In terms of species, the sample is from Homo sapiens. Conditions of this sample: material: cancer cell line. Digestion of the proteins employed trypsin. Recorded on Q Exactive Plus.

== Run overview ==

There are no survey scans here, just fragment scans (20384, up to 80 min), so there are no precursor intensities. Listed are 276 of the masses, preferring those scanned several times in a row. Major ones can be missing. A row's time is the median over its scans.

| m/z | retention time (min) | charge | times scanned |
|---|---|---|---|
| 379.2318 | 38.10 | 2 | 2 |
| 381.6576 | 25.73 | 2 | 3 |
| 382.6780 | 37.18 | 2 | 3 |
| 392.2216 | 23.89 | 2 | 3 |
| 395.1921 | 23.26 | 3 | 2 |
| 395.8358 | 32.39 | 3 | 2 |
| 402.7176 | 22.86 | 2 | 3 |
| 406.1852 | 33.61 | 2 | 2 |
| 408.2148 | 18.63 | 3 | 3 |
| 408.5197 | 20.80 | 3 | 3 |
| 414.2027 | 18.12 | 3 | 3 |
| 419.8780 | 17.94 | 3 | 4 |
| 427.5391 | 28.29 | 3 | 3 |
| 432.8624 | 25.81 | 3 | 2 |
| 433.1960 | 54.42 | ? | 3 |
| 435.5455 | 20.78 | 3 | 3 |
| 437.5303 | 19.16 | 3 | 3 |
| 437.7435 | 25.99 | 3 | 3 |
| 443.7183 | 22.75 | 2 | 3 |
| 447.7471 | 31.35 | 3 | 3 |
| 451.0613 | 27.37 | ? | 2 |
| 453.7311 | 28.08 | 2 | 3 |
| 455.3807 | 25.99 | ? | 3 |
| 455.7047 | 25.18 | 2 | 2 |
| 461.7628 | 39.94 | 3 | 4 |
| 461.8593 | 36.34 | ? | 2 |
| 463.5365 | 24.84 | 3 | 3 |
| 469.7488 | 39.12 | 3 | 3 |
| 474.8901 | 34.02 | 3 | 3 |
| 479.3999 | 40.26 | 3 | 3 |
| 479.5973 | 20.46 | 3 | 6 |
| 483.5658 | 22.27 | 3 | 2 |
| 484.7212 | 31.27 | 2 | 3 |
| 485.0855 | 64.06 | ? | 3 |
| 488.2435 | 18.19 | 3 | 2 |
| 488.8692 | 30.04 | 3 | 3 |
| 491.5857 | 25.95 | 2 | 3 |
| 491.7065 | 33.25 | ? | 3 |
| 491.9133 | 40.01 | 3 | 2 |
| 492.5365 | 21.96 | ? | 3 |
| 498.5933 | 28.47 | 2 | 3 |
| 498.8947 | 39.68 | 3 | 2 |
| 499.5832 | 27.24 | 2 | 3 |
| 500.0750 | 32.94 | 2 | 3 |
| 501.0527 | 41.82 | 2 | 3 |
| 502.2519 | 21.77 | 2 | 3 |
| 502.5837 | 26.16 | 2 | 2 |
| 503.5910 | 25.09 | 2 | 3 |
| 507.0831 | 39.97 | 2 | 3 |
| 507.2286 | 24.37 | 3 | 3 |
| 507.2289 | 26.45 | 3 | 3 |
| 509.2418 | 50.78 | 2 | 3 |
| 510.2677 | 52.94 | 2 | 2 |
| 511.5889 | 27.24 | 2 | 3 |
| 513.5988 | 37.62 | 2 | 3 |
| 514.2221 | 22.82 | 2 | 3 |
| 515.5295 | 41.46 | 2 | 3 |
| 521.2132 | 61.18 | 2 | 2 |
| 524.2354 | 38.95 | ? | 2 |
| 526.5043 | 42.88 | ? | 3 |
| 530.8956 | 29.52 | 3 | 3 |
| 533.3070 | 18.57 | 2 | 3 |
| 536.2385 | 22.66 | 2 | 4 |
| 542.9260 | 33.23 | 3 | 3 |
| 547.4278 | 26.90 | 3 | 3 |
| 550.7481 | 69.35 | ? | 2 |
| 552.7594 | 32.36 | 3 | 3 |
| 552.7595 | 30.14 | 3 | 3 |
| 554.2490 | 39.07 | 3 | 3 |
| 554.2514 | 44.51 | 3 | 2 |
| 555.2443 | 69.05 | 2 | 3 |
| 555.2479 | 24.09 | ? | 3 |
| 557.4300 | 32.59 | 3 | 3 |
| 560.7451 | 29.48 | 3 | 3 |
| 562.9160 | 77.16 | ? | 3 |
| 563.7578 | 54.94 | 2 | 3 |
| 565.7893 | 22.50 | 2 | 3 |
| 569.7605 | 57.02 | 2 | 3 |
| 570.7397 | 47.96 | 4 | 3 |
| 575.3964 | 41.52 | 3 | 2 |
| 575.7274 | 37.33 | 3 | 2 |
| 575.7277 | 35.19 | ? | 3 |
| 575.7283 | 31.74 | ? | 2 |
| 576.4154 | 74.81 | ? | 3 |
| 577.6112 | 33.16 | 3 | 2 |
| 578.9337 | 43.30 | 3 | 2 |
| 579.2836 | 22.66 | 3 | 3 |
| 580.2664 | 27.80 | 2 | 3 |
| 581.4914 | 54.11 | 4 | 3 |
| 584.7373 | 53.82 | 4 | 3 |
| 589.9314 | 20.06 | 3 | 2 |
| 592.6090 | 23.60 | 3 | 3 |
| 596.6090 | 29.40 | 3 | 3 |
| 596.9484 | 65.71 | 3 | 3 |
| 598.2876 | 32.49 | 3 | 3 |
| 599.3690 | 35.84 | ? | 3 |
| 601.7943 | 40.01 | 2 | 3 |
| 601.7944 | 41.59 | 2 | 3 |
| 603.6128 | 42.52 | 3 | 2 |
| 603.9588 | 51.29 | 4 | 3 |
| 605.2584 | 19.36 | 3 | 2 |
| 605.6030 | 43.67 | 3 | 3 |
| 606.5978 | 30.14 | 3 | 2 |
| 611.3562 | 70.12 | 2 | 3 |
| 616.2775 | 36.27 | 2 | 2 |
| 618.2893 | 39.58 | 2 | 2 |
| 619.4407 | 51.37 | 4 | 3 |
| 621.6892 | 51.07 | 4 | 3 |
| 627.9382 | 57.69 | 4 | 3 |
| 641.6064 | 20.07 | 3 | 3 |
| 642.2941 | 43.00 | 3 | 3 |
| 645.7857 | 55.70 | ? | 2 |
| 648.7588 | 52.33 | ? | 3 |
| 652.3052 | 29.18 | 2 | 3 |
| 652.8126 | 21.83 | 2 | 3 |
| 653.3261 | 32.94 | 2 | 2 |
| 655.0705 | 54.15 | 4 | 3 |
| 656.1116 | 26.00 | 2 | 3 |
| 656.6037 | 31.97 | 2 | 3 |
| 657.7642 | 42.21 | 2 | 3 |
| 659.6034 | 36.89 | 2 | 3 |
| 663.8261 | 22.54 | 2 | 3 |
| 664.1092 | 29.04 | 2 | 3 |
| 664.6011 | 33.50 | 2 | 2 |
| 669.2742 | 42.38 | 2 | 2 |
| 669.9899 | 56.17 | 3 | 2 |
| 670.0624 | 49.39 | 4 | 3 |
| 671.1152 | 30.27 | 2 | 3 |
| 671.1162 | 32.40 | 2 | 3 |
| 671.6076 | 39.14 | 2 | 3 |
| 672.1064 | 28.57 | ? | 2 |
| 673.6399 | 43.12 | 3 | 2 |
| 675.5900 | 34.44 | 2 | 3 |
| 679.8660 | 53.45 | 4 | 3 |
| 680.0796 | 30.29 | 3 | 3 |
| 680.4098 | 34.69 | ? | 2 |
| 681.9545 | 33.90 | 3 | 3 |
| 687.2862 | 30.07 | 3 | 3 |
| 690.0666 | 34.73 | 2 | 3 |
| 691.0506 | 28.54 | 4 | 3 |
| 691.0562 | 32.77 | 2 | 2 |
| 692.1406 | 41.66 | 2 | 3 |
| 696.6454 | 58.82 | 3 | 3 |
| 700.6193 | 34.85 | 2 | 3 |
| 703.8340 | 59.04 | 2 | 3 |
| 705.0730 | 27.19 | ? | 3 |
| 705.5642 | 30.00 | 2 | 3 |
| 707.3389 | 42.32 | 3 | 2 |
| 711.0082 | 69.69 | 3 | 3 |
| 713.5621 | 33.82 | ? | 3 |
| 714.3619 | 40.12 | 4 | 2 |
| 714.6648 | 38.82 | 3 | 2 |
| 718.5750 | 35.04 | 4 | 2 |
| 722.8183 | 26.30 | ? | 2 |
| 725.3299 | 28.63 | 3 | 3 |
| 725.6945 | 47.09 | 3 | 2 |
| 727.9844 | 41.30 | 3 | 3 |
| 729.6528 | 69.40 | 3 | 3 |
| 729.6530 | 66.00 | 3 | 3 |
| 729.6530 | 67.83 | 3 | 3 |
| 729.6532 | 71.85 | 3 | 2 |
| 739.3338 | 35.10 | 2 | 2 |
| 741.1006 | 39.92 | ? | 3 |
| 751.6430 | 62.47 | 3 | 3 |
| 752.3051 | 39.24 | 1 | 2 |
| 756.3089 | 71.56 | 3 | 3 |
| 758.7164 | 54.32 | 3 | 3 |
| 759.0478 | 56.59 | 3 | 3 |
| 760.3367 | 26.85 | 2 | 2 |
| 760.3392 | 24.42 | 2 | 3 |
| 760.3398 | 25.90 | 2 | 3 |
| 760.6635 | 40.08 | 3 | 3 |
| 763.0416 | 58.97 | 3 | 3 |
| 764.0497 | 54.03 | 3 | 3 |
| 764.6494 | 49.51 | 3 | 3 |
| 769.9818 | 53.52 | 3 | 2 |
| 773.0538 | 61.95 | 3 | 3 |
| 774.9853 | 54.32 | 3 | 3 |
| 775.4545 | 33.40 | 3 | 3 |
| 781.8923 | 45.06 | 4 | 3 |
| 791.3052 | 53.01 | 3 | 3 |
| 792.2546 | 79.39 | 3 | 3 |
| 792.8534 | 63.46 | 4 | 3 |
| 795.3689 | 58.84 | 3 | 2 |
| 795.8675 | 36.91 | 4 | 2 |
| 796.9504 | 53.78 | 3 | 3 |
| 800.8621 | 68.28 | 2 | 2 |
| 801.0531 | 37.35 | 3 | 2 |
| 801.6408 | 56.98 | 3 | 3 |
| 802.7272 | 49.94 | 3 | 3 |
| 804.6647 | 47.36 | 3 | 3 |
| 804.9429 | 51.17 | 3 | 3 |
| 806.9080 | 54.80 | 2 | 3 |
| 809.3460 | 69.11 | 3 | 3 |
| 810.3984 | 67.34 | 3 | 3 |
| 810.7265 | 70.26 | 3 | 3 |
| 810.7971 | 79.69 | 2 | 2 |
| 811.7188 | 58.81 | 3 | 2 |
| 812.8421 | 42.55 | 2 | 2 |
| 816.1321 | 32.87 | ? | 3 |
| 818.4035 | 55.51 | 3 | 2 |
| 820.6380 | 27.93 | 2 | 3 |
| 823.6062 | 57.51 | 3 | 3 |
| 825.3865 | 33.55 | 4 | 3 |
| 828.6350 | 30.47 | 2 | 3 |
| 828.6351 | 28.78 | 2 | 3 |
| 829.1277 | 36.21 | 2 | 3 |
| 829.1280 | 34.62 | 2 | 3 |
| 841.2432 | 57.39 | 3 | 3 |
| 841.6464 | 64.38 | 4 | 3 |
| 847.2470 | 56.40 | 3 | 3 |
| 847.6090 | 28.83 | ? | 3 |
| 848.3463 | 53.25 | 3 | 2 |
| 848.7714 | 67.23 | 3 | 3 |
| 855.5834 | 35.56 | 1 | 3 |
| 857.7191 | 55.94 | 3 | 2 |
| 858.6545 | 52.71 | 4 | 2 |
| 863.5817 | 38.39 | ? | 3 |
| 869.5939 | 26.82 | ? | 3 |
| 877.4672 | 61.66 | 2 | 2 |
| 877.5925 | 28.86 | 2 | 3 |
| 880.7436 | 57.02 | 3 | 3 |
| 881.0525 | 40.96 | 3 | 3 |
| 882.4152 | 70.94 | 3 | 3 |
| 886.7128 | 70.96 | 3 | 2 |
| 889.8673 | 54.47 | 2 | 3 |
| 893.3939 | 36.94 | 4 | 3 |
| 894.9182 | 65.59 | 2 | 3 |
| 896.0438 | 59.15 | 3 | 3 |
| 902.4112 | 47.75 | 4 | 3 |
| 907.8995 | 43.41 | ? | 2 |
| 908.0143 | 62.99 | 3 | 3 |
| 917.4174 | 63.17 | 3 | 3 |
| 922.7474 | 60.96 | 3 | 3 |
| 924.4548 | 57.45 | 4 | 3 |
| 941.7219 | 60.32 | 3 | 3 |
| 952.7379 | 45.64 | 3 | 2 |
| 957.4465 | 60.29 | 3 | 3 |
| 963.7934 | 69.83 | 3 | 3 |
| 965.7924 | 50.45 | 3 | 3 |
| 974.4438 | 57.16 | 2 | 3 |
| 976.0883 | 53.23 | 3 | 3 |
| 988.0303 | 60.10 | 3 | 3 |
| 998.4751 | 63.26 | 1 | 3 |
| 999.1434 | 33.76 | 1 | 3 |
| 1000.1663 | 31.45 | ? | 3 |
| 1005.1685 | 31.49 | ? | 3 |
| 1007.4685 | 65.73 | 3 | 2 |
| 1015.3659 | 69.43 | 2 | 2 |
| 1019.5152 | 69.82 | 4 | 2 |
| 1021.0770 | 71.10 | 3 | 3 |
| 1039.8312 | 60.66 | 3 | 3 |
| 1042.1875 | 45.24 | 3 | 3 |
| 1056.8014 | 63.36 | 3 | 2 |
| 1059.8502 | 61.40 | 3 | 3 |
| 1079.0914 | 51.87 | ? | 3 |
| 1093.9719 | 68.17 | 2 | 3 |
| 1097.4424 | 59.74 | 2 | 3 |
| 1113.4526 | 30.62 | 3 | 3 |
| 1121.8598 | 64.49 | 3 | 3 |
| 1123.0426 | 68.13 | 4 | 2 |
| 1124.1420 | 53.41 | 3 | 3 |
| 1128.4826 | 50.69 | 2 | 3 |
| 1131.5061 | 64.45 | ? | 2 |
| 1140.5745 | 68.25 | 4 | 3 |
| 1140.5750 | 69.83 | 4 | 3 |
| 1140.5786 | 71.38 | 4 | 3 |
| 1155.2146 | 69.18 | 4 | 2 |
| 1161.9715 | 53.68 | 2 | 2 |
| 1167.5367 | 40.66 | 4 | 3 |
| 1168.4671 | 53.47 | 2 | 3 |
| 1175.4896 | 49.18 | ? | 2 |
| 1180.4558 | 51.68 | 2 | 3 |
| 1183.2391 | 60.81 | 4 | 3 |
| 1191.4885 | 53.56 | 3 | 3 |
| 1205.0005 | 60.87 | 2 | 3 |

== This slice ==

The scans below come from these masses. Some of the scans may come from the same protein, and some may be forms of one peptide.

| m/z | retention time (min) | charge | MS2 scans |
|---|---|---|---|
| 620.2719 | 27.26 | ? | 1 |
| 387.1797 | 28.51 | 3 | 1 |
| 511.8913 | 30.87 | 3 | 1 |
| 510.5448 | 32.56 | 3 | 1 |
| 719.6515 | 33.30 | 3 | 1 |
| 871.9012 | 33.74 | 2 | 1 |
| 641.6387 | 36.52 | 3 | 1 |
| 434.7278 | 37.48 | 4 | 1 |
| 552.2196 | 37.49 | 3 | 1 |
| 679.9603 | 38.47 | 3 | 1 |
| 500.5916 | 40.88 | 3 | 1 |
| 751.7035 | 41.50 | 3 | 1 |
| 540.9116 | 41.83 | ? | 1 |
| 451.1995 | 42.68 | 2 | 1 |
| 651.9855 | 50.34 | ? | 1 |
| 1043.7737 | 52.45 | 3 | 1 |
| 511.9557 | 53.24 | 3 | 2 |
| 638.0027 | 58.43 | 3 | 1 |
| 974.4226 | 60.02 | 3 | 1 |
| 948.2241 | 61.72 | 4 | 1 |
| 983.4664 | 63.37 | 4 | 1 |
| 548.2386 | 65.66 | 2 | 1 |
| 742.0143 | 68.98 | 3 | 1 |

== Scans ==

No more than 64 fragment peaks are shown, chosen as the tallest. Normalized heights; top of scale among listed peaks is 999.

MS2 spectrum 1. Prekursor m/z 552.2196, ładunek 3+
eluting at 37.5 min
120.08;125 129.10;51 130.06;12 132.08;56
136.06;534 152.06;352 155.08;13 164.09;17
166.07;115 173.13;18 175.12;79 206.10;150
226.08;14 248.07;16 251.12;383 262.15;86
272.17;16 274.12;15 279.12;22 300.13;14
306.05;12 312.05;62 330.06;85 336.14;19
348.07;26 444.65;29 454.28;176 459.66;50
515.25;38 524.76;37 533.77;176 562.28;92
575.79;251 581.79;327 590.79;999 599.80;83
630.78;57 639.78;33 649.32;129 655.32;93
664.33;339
Peptide: MFGGPGTAS[+79.9663]RPSS[+79.9663]SR (25%); alternatively MFGGPGTAS[+79.9663]RPS[+79.9663]SSR (20%); alternatively MFGGPGT[+79.9663]ASRPSS[+79.9663]SR (10%); alternatively MFGGPGT[+79.9663]ASRPS[+79.9663]SSR (10%)
The doubt is over which residue is modified.
From: Vimentin (VIM, P08670), if the peptide is right
Matched peaks for the leading candidate:
251.12 → a2
120.08 → imm F
262.15 → y2
175.12 → y1
459.66 → y7-18^2
515.25 → y5-98
639.78 → y13-98^2
279.12 → b2
336.14 → b3

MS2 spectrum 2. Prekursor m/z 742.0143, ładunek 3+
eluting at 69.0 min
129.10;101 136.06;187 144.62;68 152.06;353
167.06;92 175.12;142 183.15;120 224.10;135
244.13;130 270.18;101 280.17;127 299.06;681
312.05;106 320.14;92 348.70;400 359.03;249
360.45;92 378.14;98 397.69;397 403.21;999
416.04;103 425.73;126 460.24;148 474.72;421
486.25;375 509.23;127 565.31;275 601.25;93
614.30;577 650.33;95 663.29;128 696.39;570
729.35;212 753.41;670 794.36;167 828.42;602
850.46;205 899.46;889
Peptide: KDEWGLVAPIS[+79.9663]PGPLT[+79.9663]PMR (99%)
From: Microtubule-associated protein 2 (MAP2, P11137)
Matched peaks:
403.21 → y3
899.46 → b8
753.41 → y7-98
828.42 → b7
614.30 → y11-98^2
696.39 → y6-98
474.72 → y8^2
348.70 → y6-98^2
397.69 → y6^2
486.25 → y4-98
729.35 → b6
850.46 → y8-98
794.36 → y6
175.12 → y1
244.13 → b2
663.29 → y11^2
509.23 → y9-98^2
425.73 → y8-98^2
270.18 → int. GLV
378.14 → int. PIS[+79.9663]

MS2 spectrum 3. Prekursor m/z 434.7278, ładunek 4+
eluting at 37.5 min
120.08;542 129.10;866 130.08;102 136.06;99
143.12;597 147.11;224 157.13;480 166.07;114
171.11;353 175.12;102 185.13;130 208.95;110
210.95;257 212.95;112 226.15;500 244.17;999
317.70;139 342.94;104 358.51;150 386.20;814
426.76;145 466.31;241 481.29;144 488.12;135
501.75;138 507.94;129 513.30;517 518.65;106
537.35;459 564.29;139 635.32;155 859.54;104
Peptide: VAIIRT[+79.9663]PPKS[+79.9663]PATPK (90%)
From: Microtubule-associated protein 2 (MAP2, P11137)
Matched peaks:
244.17 → y2
129.10 → y1-18
143.12 → a2
513.30 → y5
226.15 → y2-18
171.11 → b2
147.11 → y1
564.29 → int. IIRT[+79.9663]
501.75 → y9^2
130.08 → y1-17

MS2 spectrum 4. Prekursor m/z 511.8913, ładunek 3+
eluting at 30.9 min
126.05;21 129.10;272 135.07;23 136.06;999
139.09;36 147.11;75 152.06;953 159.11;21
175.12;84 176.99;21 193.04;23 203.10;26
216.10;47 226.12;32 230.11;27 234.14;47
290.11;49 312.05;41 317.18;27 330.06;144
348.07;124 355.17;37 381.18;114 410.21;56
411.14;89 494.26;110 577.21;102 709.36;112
Peptide: SRS[+79.9663]PSTESQLM[+15.9949]SK (75%); alternatively S[+79.9663]RSPSTESQLM[+15.9949]SK (20%)
The doubt is over which residue is modified.
From: Beta-adducin (ADD2, P35612)
Matched peaks for the leading candidate:
129.10 → y1-18
381.18 → y3
709.36 → y6
494.26 → y4
577.21 → b5-18
411.14 → b3
147.11 → y1
410.21 → b4-98
234.14 → y2
317.18 → y3-64

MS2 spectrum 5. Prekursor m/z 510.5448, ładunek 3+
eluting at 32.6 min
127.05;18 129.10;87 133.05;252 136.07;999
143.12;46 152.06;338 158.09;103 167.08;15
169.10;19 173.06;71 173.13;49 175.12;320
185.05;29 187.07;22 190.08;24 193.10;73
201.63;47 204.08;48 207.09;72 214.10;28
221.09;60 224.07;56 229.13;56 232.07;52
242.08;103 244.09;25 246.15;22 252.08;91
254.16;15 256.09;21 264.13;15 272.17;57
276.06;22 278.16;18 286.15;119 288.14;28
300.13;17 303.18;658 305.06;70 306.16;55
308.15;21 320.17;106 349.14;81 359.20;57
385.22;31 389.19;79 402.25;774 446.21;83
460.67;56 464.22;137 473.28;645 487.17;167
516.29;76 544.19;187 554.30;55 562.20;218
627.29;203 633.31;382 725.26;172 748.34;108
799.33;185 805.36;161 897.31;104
Peptide: HS[+79.9663]VTGYGDC[+57.0215]AVGAR (99%)
From: LIM domain-containing protein ajuba (AJUBA, Q96IF1)
Matched peaks:
402.25 → y4
303.18 → y3
473.28 → y5
633.31 → y6
175.12 → y1
562.20 → b5
627.29 → b6-98
544.19 → b5-18
799.33 → b8-98
725.26 → b6
487.17 → b4-18
805.36 → y8
464.22 → b5-98
286.15 → y3-17
748.34 → y7
897.31 → b8
158.09 → y1-17
193.10 → int. GY-28
207.09 → b2-98
173.06 → int. GD
305.06 → b2
221.09 → int. GY
229.13 → y2-17
306.16 → b3-98
232.07 → int. C[+57.0215]A
204.08 → int. C[+57.0215]A-28
201.63 → y4^2
385.22 → y4-17
244.09 → b4-18^2
276.06 → int. DC[+57.0215]
246.15 → y2

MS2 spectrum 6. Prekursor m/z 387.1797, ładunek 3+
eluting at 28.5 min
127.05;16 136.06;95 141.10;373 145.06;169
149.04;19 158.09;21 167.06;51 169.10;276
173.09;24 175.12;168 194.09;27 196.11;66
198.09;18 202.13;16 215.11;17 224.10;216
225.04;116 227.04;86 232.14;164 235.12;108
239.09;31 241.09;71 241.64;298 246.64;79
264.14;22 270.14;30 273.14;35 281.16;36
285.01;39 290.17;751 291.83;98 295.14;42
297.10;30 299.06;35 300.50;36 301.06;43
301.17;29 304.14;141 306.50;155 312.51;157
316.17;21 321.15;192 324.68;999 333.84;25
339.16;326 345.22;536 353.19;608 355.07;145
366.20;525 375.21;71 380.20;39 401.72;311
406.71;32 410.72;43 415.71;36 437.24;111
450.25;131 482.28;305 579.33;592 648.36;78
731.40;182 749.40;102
Peptide: GSPATS[+79.9663]PHLGR (98%)
From: Ras and Rab interactor 1 (RIN1, Q13671)
Matched peaks:
324.68 → y6-98^2
290.17 → y5^2
579.33 → y5
345.22 → y3
141.10 → int. PA-28
339.16 → y9^3
482.28 → y4
241.64 → y4^2
169.10 → int. PA
224.10 → b3-18
145.06 → b2
175.12 → y1
232.14 → y2
235.12 → int. PH
749.40 → y7-98
648.36 → y6-98
375.21 → y7-98^2
410.72 → y8-98^2
295.14 → b4-18
415.71 → b9-98^2
270.14 → int. PAT
173.09 → int. AT
158.09 → y1-17
215.11 → y2-17
127.05 → b2-18

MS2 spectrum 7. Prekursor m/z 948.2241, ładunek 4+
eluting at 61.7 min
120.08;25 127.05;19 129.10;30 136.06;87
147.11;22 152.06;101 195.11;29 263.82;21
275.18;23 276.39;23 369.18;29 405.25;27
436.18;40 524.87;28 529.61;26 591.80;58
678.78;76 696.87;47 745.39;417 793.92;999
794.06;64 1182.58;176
Peptide: GSQPPSTLAAELSTS[+79.9663]PAVQSTLPPPLPVATQHIC[+57.0215]EK (20%); alternatively GS[+79.9663]QPPSTLAAELSTSPAVQSTLPPPLPVATQHIC[+57.0215]EK (15%); alternatively GSQPPSTLAAELSTSPAVQS[+79.9663]TLPPPLPVATQHIC[+57.0215]EK (5%)
The doubt is over which residue is modified.
From: E3 ubiquitin-protein ligase RNF25 (RNF25, Q96BH1), if the peptide is right
Matched peaks for the leading candidate:
793.92 → y14^2
745.39 → y13^2
1182.58 → y10
591.80 → y10^2
696.87 → y12^2
436.18 → y3
129.10 → y1-18
195.11 → int. PP
405.25 → int. LPPP
529.61 → y14^3
147.11 → y1
127.05 → b2-18

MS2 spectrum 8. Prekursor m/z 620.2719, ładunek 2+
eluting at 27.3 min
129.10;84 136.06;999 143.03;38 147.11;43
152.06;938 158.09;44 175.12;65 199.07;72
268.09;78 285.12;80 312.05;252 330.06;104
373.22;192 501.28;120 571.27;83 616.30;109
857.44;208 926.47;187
Peptide: SQS[+79.9663]LQDQPTR (95%)
From: Misshapen-like kinase 1 (MINK1, Q8N4C8)
Matched peaks:
857.44 → y7
373.22 → y3
926.47 → y8-98
501.28 → y4
616.30 → y5
571.27 → p-98^2
285.12 → b3-98
199.07 → b2-17
175.12 → y1
158.09 → y1-17

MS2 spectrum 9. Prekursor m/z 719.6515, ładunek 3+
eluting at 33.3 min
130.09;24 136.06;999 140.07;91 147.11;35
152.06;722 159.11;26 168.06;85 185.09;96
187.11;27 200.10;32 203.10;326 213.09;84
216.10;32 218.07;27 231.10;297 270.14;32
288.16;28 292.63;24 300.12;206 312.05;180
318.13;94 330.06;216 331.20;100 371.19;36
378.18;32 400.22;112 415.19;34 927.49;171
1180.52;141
Peptide: TESVTSGPMSPEGSPSKS[+79.9663]PSK (75%); alternatively TESVTSGPMSPEGS[+79.9663]PSKSPSK (10%)
The doubt is over which residue is modified.
From: Beta-adducin (ADD2, P35612)
Matched peaks for the leading candidate:
203.10 → a2
231.10 → b2
300.12 → b3-18
1180.52 → y11
400.22 → y4-98
331.20 → y3
318.13 → b3
213.09 → b2-18
147.11 → y1
270.14 → int. SVT-18
288.16 → int. SVT
130.09 → y1-17

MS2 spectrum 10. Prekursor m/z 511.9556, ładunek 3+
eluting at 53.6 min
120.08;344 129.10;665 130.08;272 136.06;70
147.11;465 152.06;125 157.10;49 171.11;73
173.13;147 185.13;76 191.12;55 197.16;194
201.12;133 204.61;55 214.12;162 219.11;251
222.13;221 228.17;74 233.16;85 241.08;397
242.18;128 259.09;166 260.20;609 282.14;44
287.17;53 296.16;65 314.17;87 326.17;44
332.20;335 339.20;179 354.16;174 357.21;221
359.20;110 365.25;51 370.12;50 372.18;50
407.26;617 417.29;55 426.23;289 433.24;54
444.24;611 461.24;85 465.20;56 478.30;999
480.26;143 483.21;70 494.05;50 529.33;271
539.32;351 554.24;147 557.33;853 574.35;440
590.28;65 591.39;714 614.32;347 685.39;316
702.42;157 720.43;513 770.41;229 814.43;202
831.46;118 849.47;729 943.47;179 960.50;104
Peptide: KVESLQEEIAFLK (99%)
From: Vimentin (VIM, P08670)
Matched peaks:
478.30 → y4
557.33 → b5
849.47 → y7
591.39 → y5
129.10 → y1-18
407.26 → y3
444.24 → b4
260.20 → y2
720.43 → y6
147.11 → y1
574.35 → y5-17
241.08 → int. EE-18
539.32 → b5-18
120.08 → imm F
332.20 → int. IAF
685.39 → b6
426.23 → b4-18
130.08 → y1-17
529.33 → a5
219.11 → int. AF
357.21 → b3
814.43 → b7
943.47 → b8
339.20 → b3-18
354.16 → int. EEI-18
259.09 → int. EE
702.42 → y6-18
173.13 → int. SL-28
480.26 → y8-18^2
201.12 → int. SL
831.46 → y7-18
960.50 → y8-17
314.17 → int. EIA
461.24 → int. EIAF
185.13 → int. IA
228.17 → b2
296.16 → int. EIA-18
191.12 → int. AF-28
372.18 → int. EEI

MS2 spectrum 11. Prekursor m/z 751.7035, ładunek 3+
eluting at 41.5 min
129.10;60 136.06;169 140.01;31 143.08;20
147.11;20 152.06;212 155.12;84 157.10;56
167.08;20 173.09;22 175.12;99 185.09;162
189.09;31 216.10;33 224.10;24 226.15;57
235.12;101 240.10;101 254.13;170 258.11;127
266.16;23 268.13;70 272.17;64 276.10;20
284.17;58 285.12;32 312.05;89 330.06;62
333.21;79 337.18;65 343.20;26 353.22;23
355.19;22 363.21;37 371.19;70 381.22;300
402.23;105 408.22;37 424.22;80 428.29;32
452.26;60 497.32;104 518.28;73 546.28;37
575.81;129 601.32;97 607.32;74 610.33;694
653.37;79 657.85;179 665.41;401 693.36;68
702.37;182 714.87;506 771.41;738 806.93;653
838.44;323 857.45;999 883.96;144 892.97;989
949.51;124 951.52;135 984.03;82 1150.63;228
Peptide: TSS[+79.9663]IATALNTSGAGGSRPAQAVR (85%)
From: Misshapen-like kinase 1 (MINK1, Q8N4C8)
Matched peaks:
857.45 → y18^2
892.97 → y19^2
771.41 → y16^2
806.93 → y17^2
714.87 → y15^2
657.85 → y14^2
883.96 → y19-18^2
258.11 → b3-98
949.51 → y20^2
175.12 → y1
984.03 → y21-98^2
607.32 → y13^2
371.19 → b4-98
216.10 → int. NT
189.09 → b2
173.09 → int. AT

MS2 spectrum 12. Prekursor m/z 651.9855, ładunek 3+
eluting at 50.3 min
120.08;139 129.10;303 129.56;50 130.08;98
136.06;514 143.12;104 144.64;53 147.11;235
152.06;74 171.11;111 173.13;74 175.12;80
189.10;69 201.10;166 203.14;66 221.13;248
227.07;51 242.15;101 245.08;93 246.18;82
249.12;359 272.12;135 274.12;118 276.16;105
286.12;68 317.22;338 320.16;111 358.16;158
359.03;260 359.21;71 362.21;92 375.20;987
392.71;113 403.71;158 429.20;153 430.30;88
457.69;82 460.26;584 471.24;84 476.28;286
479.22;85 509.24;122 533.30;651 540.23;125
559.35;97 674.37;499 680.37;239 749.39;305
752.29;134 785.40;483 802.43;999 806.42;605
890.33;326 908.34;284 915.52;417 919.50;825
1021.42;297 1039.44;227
Peptide: KETS[+79.9663]PESSLIQDEIAVK (85%); alternatively KETSPES[+79.9663]SLIQDEIAVK (5%)
The doubt is over which residue is modified.
From: Microtubule-associated protein 2 (MAP2, P11137)
Matched peaks for the leading candidate:
802.43 → y7
674.37 → y6
785.40 → y7-17
915.52 → y8
317.22 → y3
749.39 → y14-98^2
129.10 → y1-18
1021.42 → b9-18
908.34 → b8-18
147.11 → y1
1039.44 → b9
358.16 → int. DEI
429.20 → int. DEIA
752.29 → b6
392.71 → y7-18^2
130.08 → y1-17
559.35 → y5
430.30 → y4
246.18 → y2

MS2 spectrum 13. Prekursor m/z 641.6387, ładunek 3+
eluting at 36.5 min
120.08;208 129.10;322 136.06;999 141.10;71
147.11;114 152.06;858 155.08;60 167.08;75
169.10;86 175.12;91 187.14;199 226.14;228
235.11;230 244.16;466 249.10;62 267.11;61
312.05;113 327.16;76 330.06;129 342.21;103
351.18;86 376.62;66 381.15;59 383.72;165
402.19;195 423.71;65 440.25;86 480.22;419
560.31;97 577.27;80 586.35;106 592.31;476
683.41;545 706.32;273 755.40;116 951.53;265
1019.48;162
Peptide: VNHEPEPAGGAT[+79.9663]PGATLPK (99%)
From: Myc box-dependent-interacting protein 1 (BIN1, O00499)
Matched peaks:
683.41 → y7
244.16 → y2
480.22 → b4
129.10 → y1-18
706.32 → b6
951.53 → y11-98
402.19 → b7^2
383.72 → y8-98^2
147.11 → y1
586.35 → y6
342.21 → y7^2
560.31 → y13-98^2
440.25 → int. PGATL
351.18 → b3
577.27 → b5
423.71 → y8-18^2
381.15 → int. NHE

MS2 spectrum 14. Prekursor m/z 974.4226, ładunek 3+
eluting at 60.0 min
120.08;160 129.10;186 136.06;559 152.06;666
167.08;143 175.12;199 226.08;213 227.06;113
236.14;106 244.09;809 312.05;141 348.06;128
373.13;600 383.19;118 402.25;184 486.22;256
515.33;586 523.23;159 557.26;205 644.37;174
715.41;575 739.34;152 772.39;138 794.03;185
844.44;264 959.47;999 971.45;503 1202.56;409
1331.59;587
Peptide: DQELAQES[+79.9663]PPGMAGVENEDEAELNLR (99%)
From: Nestin (NES, P48681)
Matched peaks:
959.47 → y8
244.09 → b2
373.13 → b3
1331.59 → y11
515.33 → y4
715.41 → y6
1202.56 → y10
844.44 → y7
486.22 → b4
226.08 → b2-18
557.26 → b5
175.12 → y1
402.25 → y3
644.37 → y5
227.06 → b2-17

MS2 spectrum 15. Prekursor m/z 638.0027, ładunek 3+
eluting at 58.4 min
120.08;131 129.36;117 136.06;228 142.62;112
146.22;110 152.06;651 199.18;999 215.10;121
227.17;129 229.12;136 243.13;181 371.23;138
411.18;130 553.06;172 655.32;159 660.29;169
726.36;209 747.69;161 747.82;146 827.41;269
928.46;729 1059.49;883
Peptide: IIEVVDAIMTTAQSHQR (90%)
From: ATP-dependent 6-phosphofructokinase, platelet type (PFKP, Q01813)
Matched peaks:
199.18 → a2
1059.49 → y9
928.46 → y8
827.41 → y7
726.36 → y6
243.13 → int. IE
655.32 → y5
229.12 → int. EV
227.17 → b2
215.10 → int. VD

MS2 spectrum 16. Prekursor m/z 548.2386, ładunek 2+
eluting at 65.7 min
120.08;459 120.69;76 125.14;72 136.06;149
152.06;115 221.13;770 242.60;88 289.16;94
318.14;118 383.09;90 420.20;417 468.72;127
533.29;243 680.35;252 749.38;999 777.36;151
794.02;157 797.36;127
Peptide: TFS[+79.9663]FLMNR (95%)
From: Rho guanine nucleotide exchange factor 28 (ARHGEF28, Q8N1W1)
Matched peaks:
749.38 → y6-98
221.13 → a2
120.08 → imm F
420.20 → y3
680.35 → y5
533.29 → y4
318.14 → b3-98
289.16 → y2

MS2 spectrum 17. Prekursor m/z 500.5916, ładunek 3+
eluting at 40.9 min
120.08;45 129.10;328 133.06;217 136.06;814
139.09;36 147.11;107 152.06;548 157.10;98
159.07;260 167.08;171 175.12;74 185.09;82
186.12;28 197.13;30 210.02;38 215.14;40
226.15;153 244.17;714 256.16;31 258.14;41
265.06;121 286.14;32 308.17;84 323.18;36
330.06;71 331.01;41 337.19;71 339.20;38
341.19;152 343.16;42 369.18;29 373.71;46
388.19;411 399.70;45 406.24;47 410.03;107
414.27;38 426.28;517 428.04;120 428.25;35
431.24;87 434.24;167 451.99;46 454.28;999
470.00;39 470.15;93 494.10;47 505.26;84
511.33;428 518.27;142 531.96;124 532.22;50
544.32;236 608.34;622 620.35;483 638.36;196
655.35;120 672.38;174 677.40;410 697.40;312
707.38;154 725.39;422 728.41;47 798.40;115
Peptide: RPSLPSSPS[+79.9663]PGLPK (99%)
From: Transforming growth factor beta-1-induced transcript 1 protein (TGFB1I1, O43294)
Matched peaks:
454.28 → b4
244.17 → y2
426.28 → a4
620.35 → b6-18
511.33 → y5
725.39 → b7
388.19 → y7^2
677.40 → y7-98
129.10 → y1-18
697.40 → a7
638.36 → b6
167.08 → int. PS-18
707.38 → b7-18
226.15 → y2-18
341.19 → b3
265.06 → int. PS[+79.9663]
147.11 → y1
157.10 → int. PS-28
185.09 → int. PS
532.22 → int. PS[+79.9663]PGL
414.27 → y4
339.20 → y7-98^2
323.18 → b3-18
256.16 → y5^2
369.18 → int. PSSP

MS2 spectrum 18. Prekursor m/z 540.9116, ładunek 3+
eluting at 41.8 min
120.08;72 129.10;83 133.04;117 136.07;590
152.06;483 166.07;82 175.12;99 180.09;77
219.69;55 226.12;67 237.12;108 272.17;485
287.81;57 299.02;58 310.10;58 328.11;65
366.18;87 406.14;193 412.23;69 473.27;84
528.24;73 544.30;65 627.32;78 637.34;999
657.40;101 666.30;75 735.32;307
Peptide: LGNAGDVC[+57.0215]VPQAS[+79.9663]PR (90%)
From: Coiled-coil domain-containing protein 8 (CCDC8, Q9H0W5)
Matched peaks:
637.34 → y6-98
272.17 → y2
735.32 → y6
133.04 → imm C(cam)
175.12 → y1
627.32 → b7
528.24 → b6
412.23 → y4-98
226.12 → int. PQ

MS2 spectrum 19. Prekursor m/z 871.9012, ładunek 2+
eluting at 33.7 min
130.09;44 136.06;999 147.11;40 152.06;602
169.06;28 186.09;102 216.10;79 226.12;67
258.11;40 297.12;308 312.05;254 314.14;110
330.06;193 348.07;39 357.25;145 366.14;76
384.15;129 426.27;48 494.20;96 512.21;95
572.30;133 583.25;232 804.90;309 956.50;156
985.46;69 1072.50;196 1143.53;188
Peptide: QGQSQAASSSSVTS[+79.9663]PIK (90%)
From: Cyclin-T2 (CCNT2, O60583)
Matched peaks:
297.12 → b3-17
583.25 → b6-17
1072.50 → y10
1143.53 → y11
357.25 → y3
384.15 → b4-17
314.14 → b3
186.09 → b2
512.21 → b5-17
985.46 → y9
426.27 → y4-98
130.09 → y1-17
147.11 → y1
169.06 → b2-17

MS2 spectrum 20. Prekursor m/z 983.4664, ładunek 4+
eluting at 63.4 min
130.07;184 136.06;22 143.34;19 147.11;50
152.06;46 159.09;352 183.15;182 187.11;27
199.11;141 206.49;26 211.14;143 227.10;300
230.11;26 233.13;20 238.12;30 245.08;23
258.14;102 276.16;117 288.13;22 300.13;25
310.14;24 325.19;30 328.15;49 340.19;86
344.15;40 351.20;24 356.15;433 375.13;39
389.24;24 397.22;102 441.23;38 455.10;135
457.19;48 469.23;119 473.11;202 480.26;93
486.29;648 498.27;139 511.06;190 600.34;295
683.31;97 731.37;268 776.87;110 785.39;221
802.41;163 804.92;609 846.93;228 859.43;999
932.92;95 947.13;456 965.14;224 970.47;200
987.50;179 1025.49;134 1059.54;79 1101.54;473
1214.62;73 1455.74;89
Peptide: SAGQENLETLKS[+79.9663]PETQAPLWTPEEINQGAMNPLEK (60%); alternatively SAGQENLET[+79.9663]LKSPETQAPLWTPEEINQGAMNPLEK (15%); alternatively SAGQENLETLKSPET[+79.9663]QAPLWTPEEINQGAMNPLEK (10%)
The doubt is over which residue is modified.
From: Nestin (NES, P48681)
Matched peaks for the leading candidate:
859.43 → y8
486.29 → y4
1101.54 → y10
356.15 → int. PEE
159.09 → imm W
227.10 → int. PE
600.34 → y5
731.37 → y6
785.39 → y14^2
970.47 → y9-17
130.07 → y2-17^2
183.15 → int. PL-28
987.50 → y9
802.41 → y7
211.14 → int. PL
199.11 → int. TP
498.27 → int. PLWT
1025.49 → b10-18
469.23 → int. PEEI
276.16 → y2
776.87 → y14-17^2
397.22 → int. PLW
258.14 → y2-18
683.31 → b7-17
932.92 → b17^2
340.19 → int. PLE
1214.62 → y11
147.11 → y1
328.15 → int. PET
457.19 → int. TPEE
344.15 → b4
325.19 → int. NPL
230.11 → int. TQ
300.13 → int. NQG
310.14 → int. PET-18
389.24 → y3
288.13 → int. WT

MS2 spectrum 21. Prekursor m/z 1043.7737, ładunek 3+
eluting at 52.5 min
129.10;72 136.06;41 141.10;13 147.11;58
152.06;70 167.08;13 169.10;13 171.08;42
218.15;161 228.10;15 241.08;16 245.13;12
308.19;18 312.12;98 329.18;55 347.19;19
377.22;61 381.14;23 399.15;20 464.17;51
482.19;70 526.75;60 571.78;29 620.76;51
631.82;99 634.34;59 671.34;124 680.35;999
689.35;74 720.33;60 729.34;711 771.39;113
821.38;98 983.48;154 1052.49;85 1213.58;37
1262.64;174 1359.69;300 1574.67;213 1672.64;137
Peptide: [-17.0265]-QEASTGQS[+79.9663]PEDHASLAPPLS[+79.9663]PDHSSLEAK (55%); alternatively [-17.0265]-QEASTGQSPEDHAS[+79.9663]LAPPLS[+79.9663]PDHSSLEAK (20%); alternatively [-17.0265]-QEAST[+79.9663]GQSPEDHASLAPPLS[+79.9663]PDHSSLEAK (10%)
The doubt is over which residue is modified.
From: Nestin (NES, P48681)
Matched peaks for the leading candidate:
680.35 → y13-98^2
729.34 → y13^2
1359.69 → y13-98
1574.67 → b16-98
1262.64 → y12-98
218.15 → y2
983.48 → y9
1672.64 → b16
771.39 → y7
631.82 → y12-98^2
312.12 → b3
1052.49 → y10-98
129.10 → y1-18
482.19 → b5-18
526.75 → y10-98^2
720.33 → y13-18^2
634.34 → y6
147.11 → y1
329.18 → y3-18
381.14 → b4-18
399.15 → b4
347.19 → y3
308.19 → int. PPL
241.08 → b2
169.10 → int. AP
141.10 → int. AP-28

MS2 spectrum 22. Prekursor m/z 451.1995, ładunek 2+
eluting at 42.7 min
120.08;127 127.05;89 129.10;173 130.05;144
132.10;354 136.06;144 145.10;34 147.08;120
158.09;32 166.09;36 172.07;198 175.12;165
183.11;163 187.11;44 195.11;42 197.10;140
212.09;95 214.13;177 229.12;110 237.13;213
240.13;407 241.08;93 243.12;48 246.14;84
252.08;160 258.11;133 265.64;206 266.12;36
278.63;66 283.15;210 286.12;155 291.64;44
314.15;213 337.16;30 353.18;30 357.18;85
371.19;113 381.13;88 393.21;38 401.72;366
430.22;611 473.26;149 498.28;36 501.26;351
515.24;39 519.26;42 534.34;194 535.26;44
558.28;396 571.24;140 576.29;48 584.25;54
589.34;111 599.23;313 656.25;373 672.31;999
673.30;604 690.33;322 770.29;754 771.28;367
Peptide: GRS[+79.9663]FAGNL (99%)
From: ATP-dependent 6-phosphofructokinase, platelet type (PFKP, Q01813)
Matched peaks:
672.31 → b7-98
770.29 → b7
430.22 → b4-98
558.28 → b6-98
656.25 → b6
132.10 → y1
501.26 → b5-98
599.23 → b5
283.15 → b3-98
172.07 → int. GN
214.13 → b2
571.24 → a5
197.10 → b2-17
120.08 → imm F
229.12 → y2-17
381.13 → b3
357.18 → y4-17
246.14 → y2

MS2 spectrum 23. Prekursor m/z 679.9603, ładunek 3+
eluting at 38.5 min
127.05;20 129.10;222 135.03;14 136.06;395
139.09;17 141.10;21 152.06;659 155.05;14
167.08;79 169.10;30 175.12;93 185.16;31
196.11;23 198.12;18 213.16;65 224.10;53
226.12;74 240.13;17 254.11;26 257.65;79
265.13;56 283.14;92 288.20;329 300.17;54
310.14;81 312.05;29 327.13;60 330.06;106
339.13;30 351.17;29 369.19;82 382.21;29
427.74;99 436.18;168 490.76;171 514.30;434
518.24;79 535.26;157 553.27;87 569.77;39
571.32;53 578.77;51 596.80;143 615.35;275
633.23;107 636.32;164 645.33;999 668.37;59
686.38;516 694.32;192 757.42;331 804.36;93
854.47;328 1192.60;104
Peptide: GNKS[+79.9663]PSPPDGS[+79.9663]PAATPEIR (85%); alternatively GNKSPS[+79.9663]PPDGS[+79.9663]PAATPEIR (15%)
The doubt is over which residue is modified.
From: Myc box-dependent-interacting protein 1 (BIN1, O00499)
Matched peaks for the leading candidate:
645.33 → y13-98^2
686.38 → y6
514.30 → y4
757.42 → y7
288.20 → y2
854.47 → y8
615.35 → y5
694.32 → y13^2
490.76 → y10-98^2
596.80 → y12-98^2
633.23 → b6-18
1192.60 → y12-98
427.74 → y8^2
175.12 → y1
283.14 → b3-17
553.27 → b6-98
369.19 → b4-98
310.14 → int. PPD
257.65 → y4^2
668.37 → y6-18
300.17 → b3
169.10 → int. PA
141.10 → int. PA-28
240.13 → int. PAA
155.05 → b2-17

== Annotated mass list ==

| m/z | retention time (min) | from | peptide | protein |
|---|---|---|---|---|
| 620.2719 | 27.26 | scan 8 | SQS[+79.9663]LQDQPTR | MINK1 |
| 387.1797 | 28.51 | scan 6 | GSPATS[+79.9663]PHLGR | RIN1 |
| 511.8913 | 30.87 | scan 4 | SRS[+79.9663]PSTESQLM[+15.9949]SK (site uncertain) | ADD2 |
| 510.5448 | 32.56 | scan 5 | HS[+79.9663]VTGYGDC[+57.0215]AVGAR | AJUBA |
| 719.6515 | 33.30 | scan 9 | TESVTSGPMSPEGSPSKS[+79.9663]PSK (site uncertain) | ADD2 |
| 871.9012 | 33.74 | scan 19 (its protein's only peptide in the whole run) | QGQSQAASSSSVTS[+79.9663]PIK | CCNT2 (rests on one peptide) |
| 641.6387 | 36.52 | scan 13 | VNHEPEPAGGAT[+79.9663]PGATLPK | BIN1 |
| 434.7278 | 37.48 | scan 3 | VAIIRT[+79.9663]PPKS[+79.9663]PATPK | MAP2 |
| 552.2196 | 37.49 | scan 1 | MFGGPGTAS[+79.9663]RPSS[+79.9663]SR (only a guess) | VIM, if the peptide is right |
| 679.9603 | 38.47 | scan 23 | GNKS[+79.9663]PSPPDGS[+79.9663]PAATPEIR (site uncertain) | BIN1 |
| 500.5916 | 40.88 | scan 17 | RPSLPSSPS[+79.9663]PGLPK | TGFB1I1 |
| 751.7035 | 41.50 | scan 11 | TSS[+79.9663]IATALNTSGAGGSRPAQAVR | MINK1 |
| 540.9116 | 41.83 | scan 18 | LGNAGDVC[+57.0215]VPQAS[+79.9663]PR | CCDC8 |
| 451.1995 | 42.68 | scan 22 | GRS[+79.9663]FAGNL | PFKP |
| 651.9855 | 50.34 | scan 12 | KETS[+79.9663]PESSLIQDEIAVK (site uncertain) | MAP2 |
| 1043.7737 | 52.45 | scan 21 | [-17.0265]-QEASTGQS[+79.9663]PEDHASLAPPLS[+79.9663]PDHSSLEAK (site uncertain) | NES |
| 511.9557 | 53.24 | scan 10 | KVESLQEEIAFLK | VIM |
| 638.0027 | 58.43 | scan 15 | IIEVVDAIMTTAQSHQR | PFKP |
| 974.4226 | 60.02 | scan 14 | DQELAQES[+79.9663]PPGMAGVENEDEAELNLR | NES |
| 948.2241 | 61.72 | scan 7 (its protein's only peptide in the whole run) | GSQPPSTLAAELSTS[+79.9663]PAVQSTLPPPLPVATQHIC[+57.0215]EK (only a guess) | RNF25, if the peptide is right (rests on one peptide) |
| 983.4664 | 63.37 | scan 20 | SAGQENLETLKS[+79.9663]PETQAPLWTPEEINQGAMNPLEK (site uncertain) | NES |
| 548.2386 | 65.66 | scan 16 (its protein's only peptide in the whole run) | TFS[+79.9663]FLMNR | ARHGEF28 (rests on one peptide) |
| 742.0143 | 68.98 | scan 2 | KDEWGLVAPIS[+79.9663]PGPLT[+79.9663]PMR | MAP2 |

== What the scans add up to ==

- Scans 2, 3 and 12: 3 peptides of Microtubule-associated protein 2 (MAP2, P11137). These scans cover residues 275-293, 1152-1168 and 1644-1658 of its 1827 residues.
- Scans 4 and 9: 2 peptides of Beta-adducin (ADD2, P35612). These scans cover residues 528-540 and 684-704 of its 726 residues.
- Scans 8 and 11: 2 peptides of Misshapen-like kinase 1 (MINK1, Q8N4C8). These scans cover residues 599-608 and 672-694 of its 1332 residues.
- Scans 13 and 23: 2 peptides of Myc box-dependent-interacting protein 1 (BIN1, O00499). These scans cover residues 293-330 of its 593 residues.
- Scans 14, 20 and 21: 3 peptides of Nestin (NES, P48681). These scans cover residues 452-480, 831-865 and 958-983 of its 1621 residues.
- Scans 15 and 22: 2 peptides of ATP-dependent 6-phosphofructokinase, platelet type (PFKP, Q01813). These scans cover residues 194-210 and 384-391 of its 784 residues.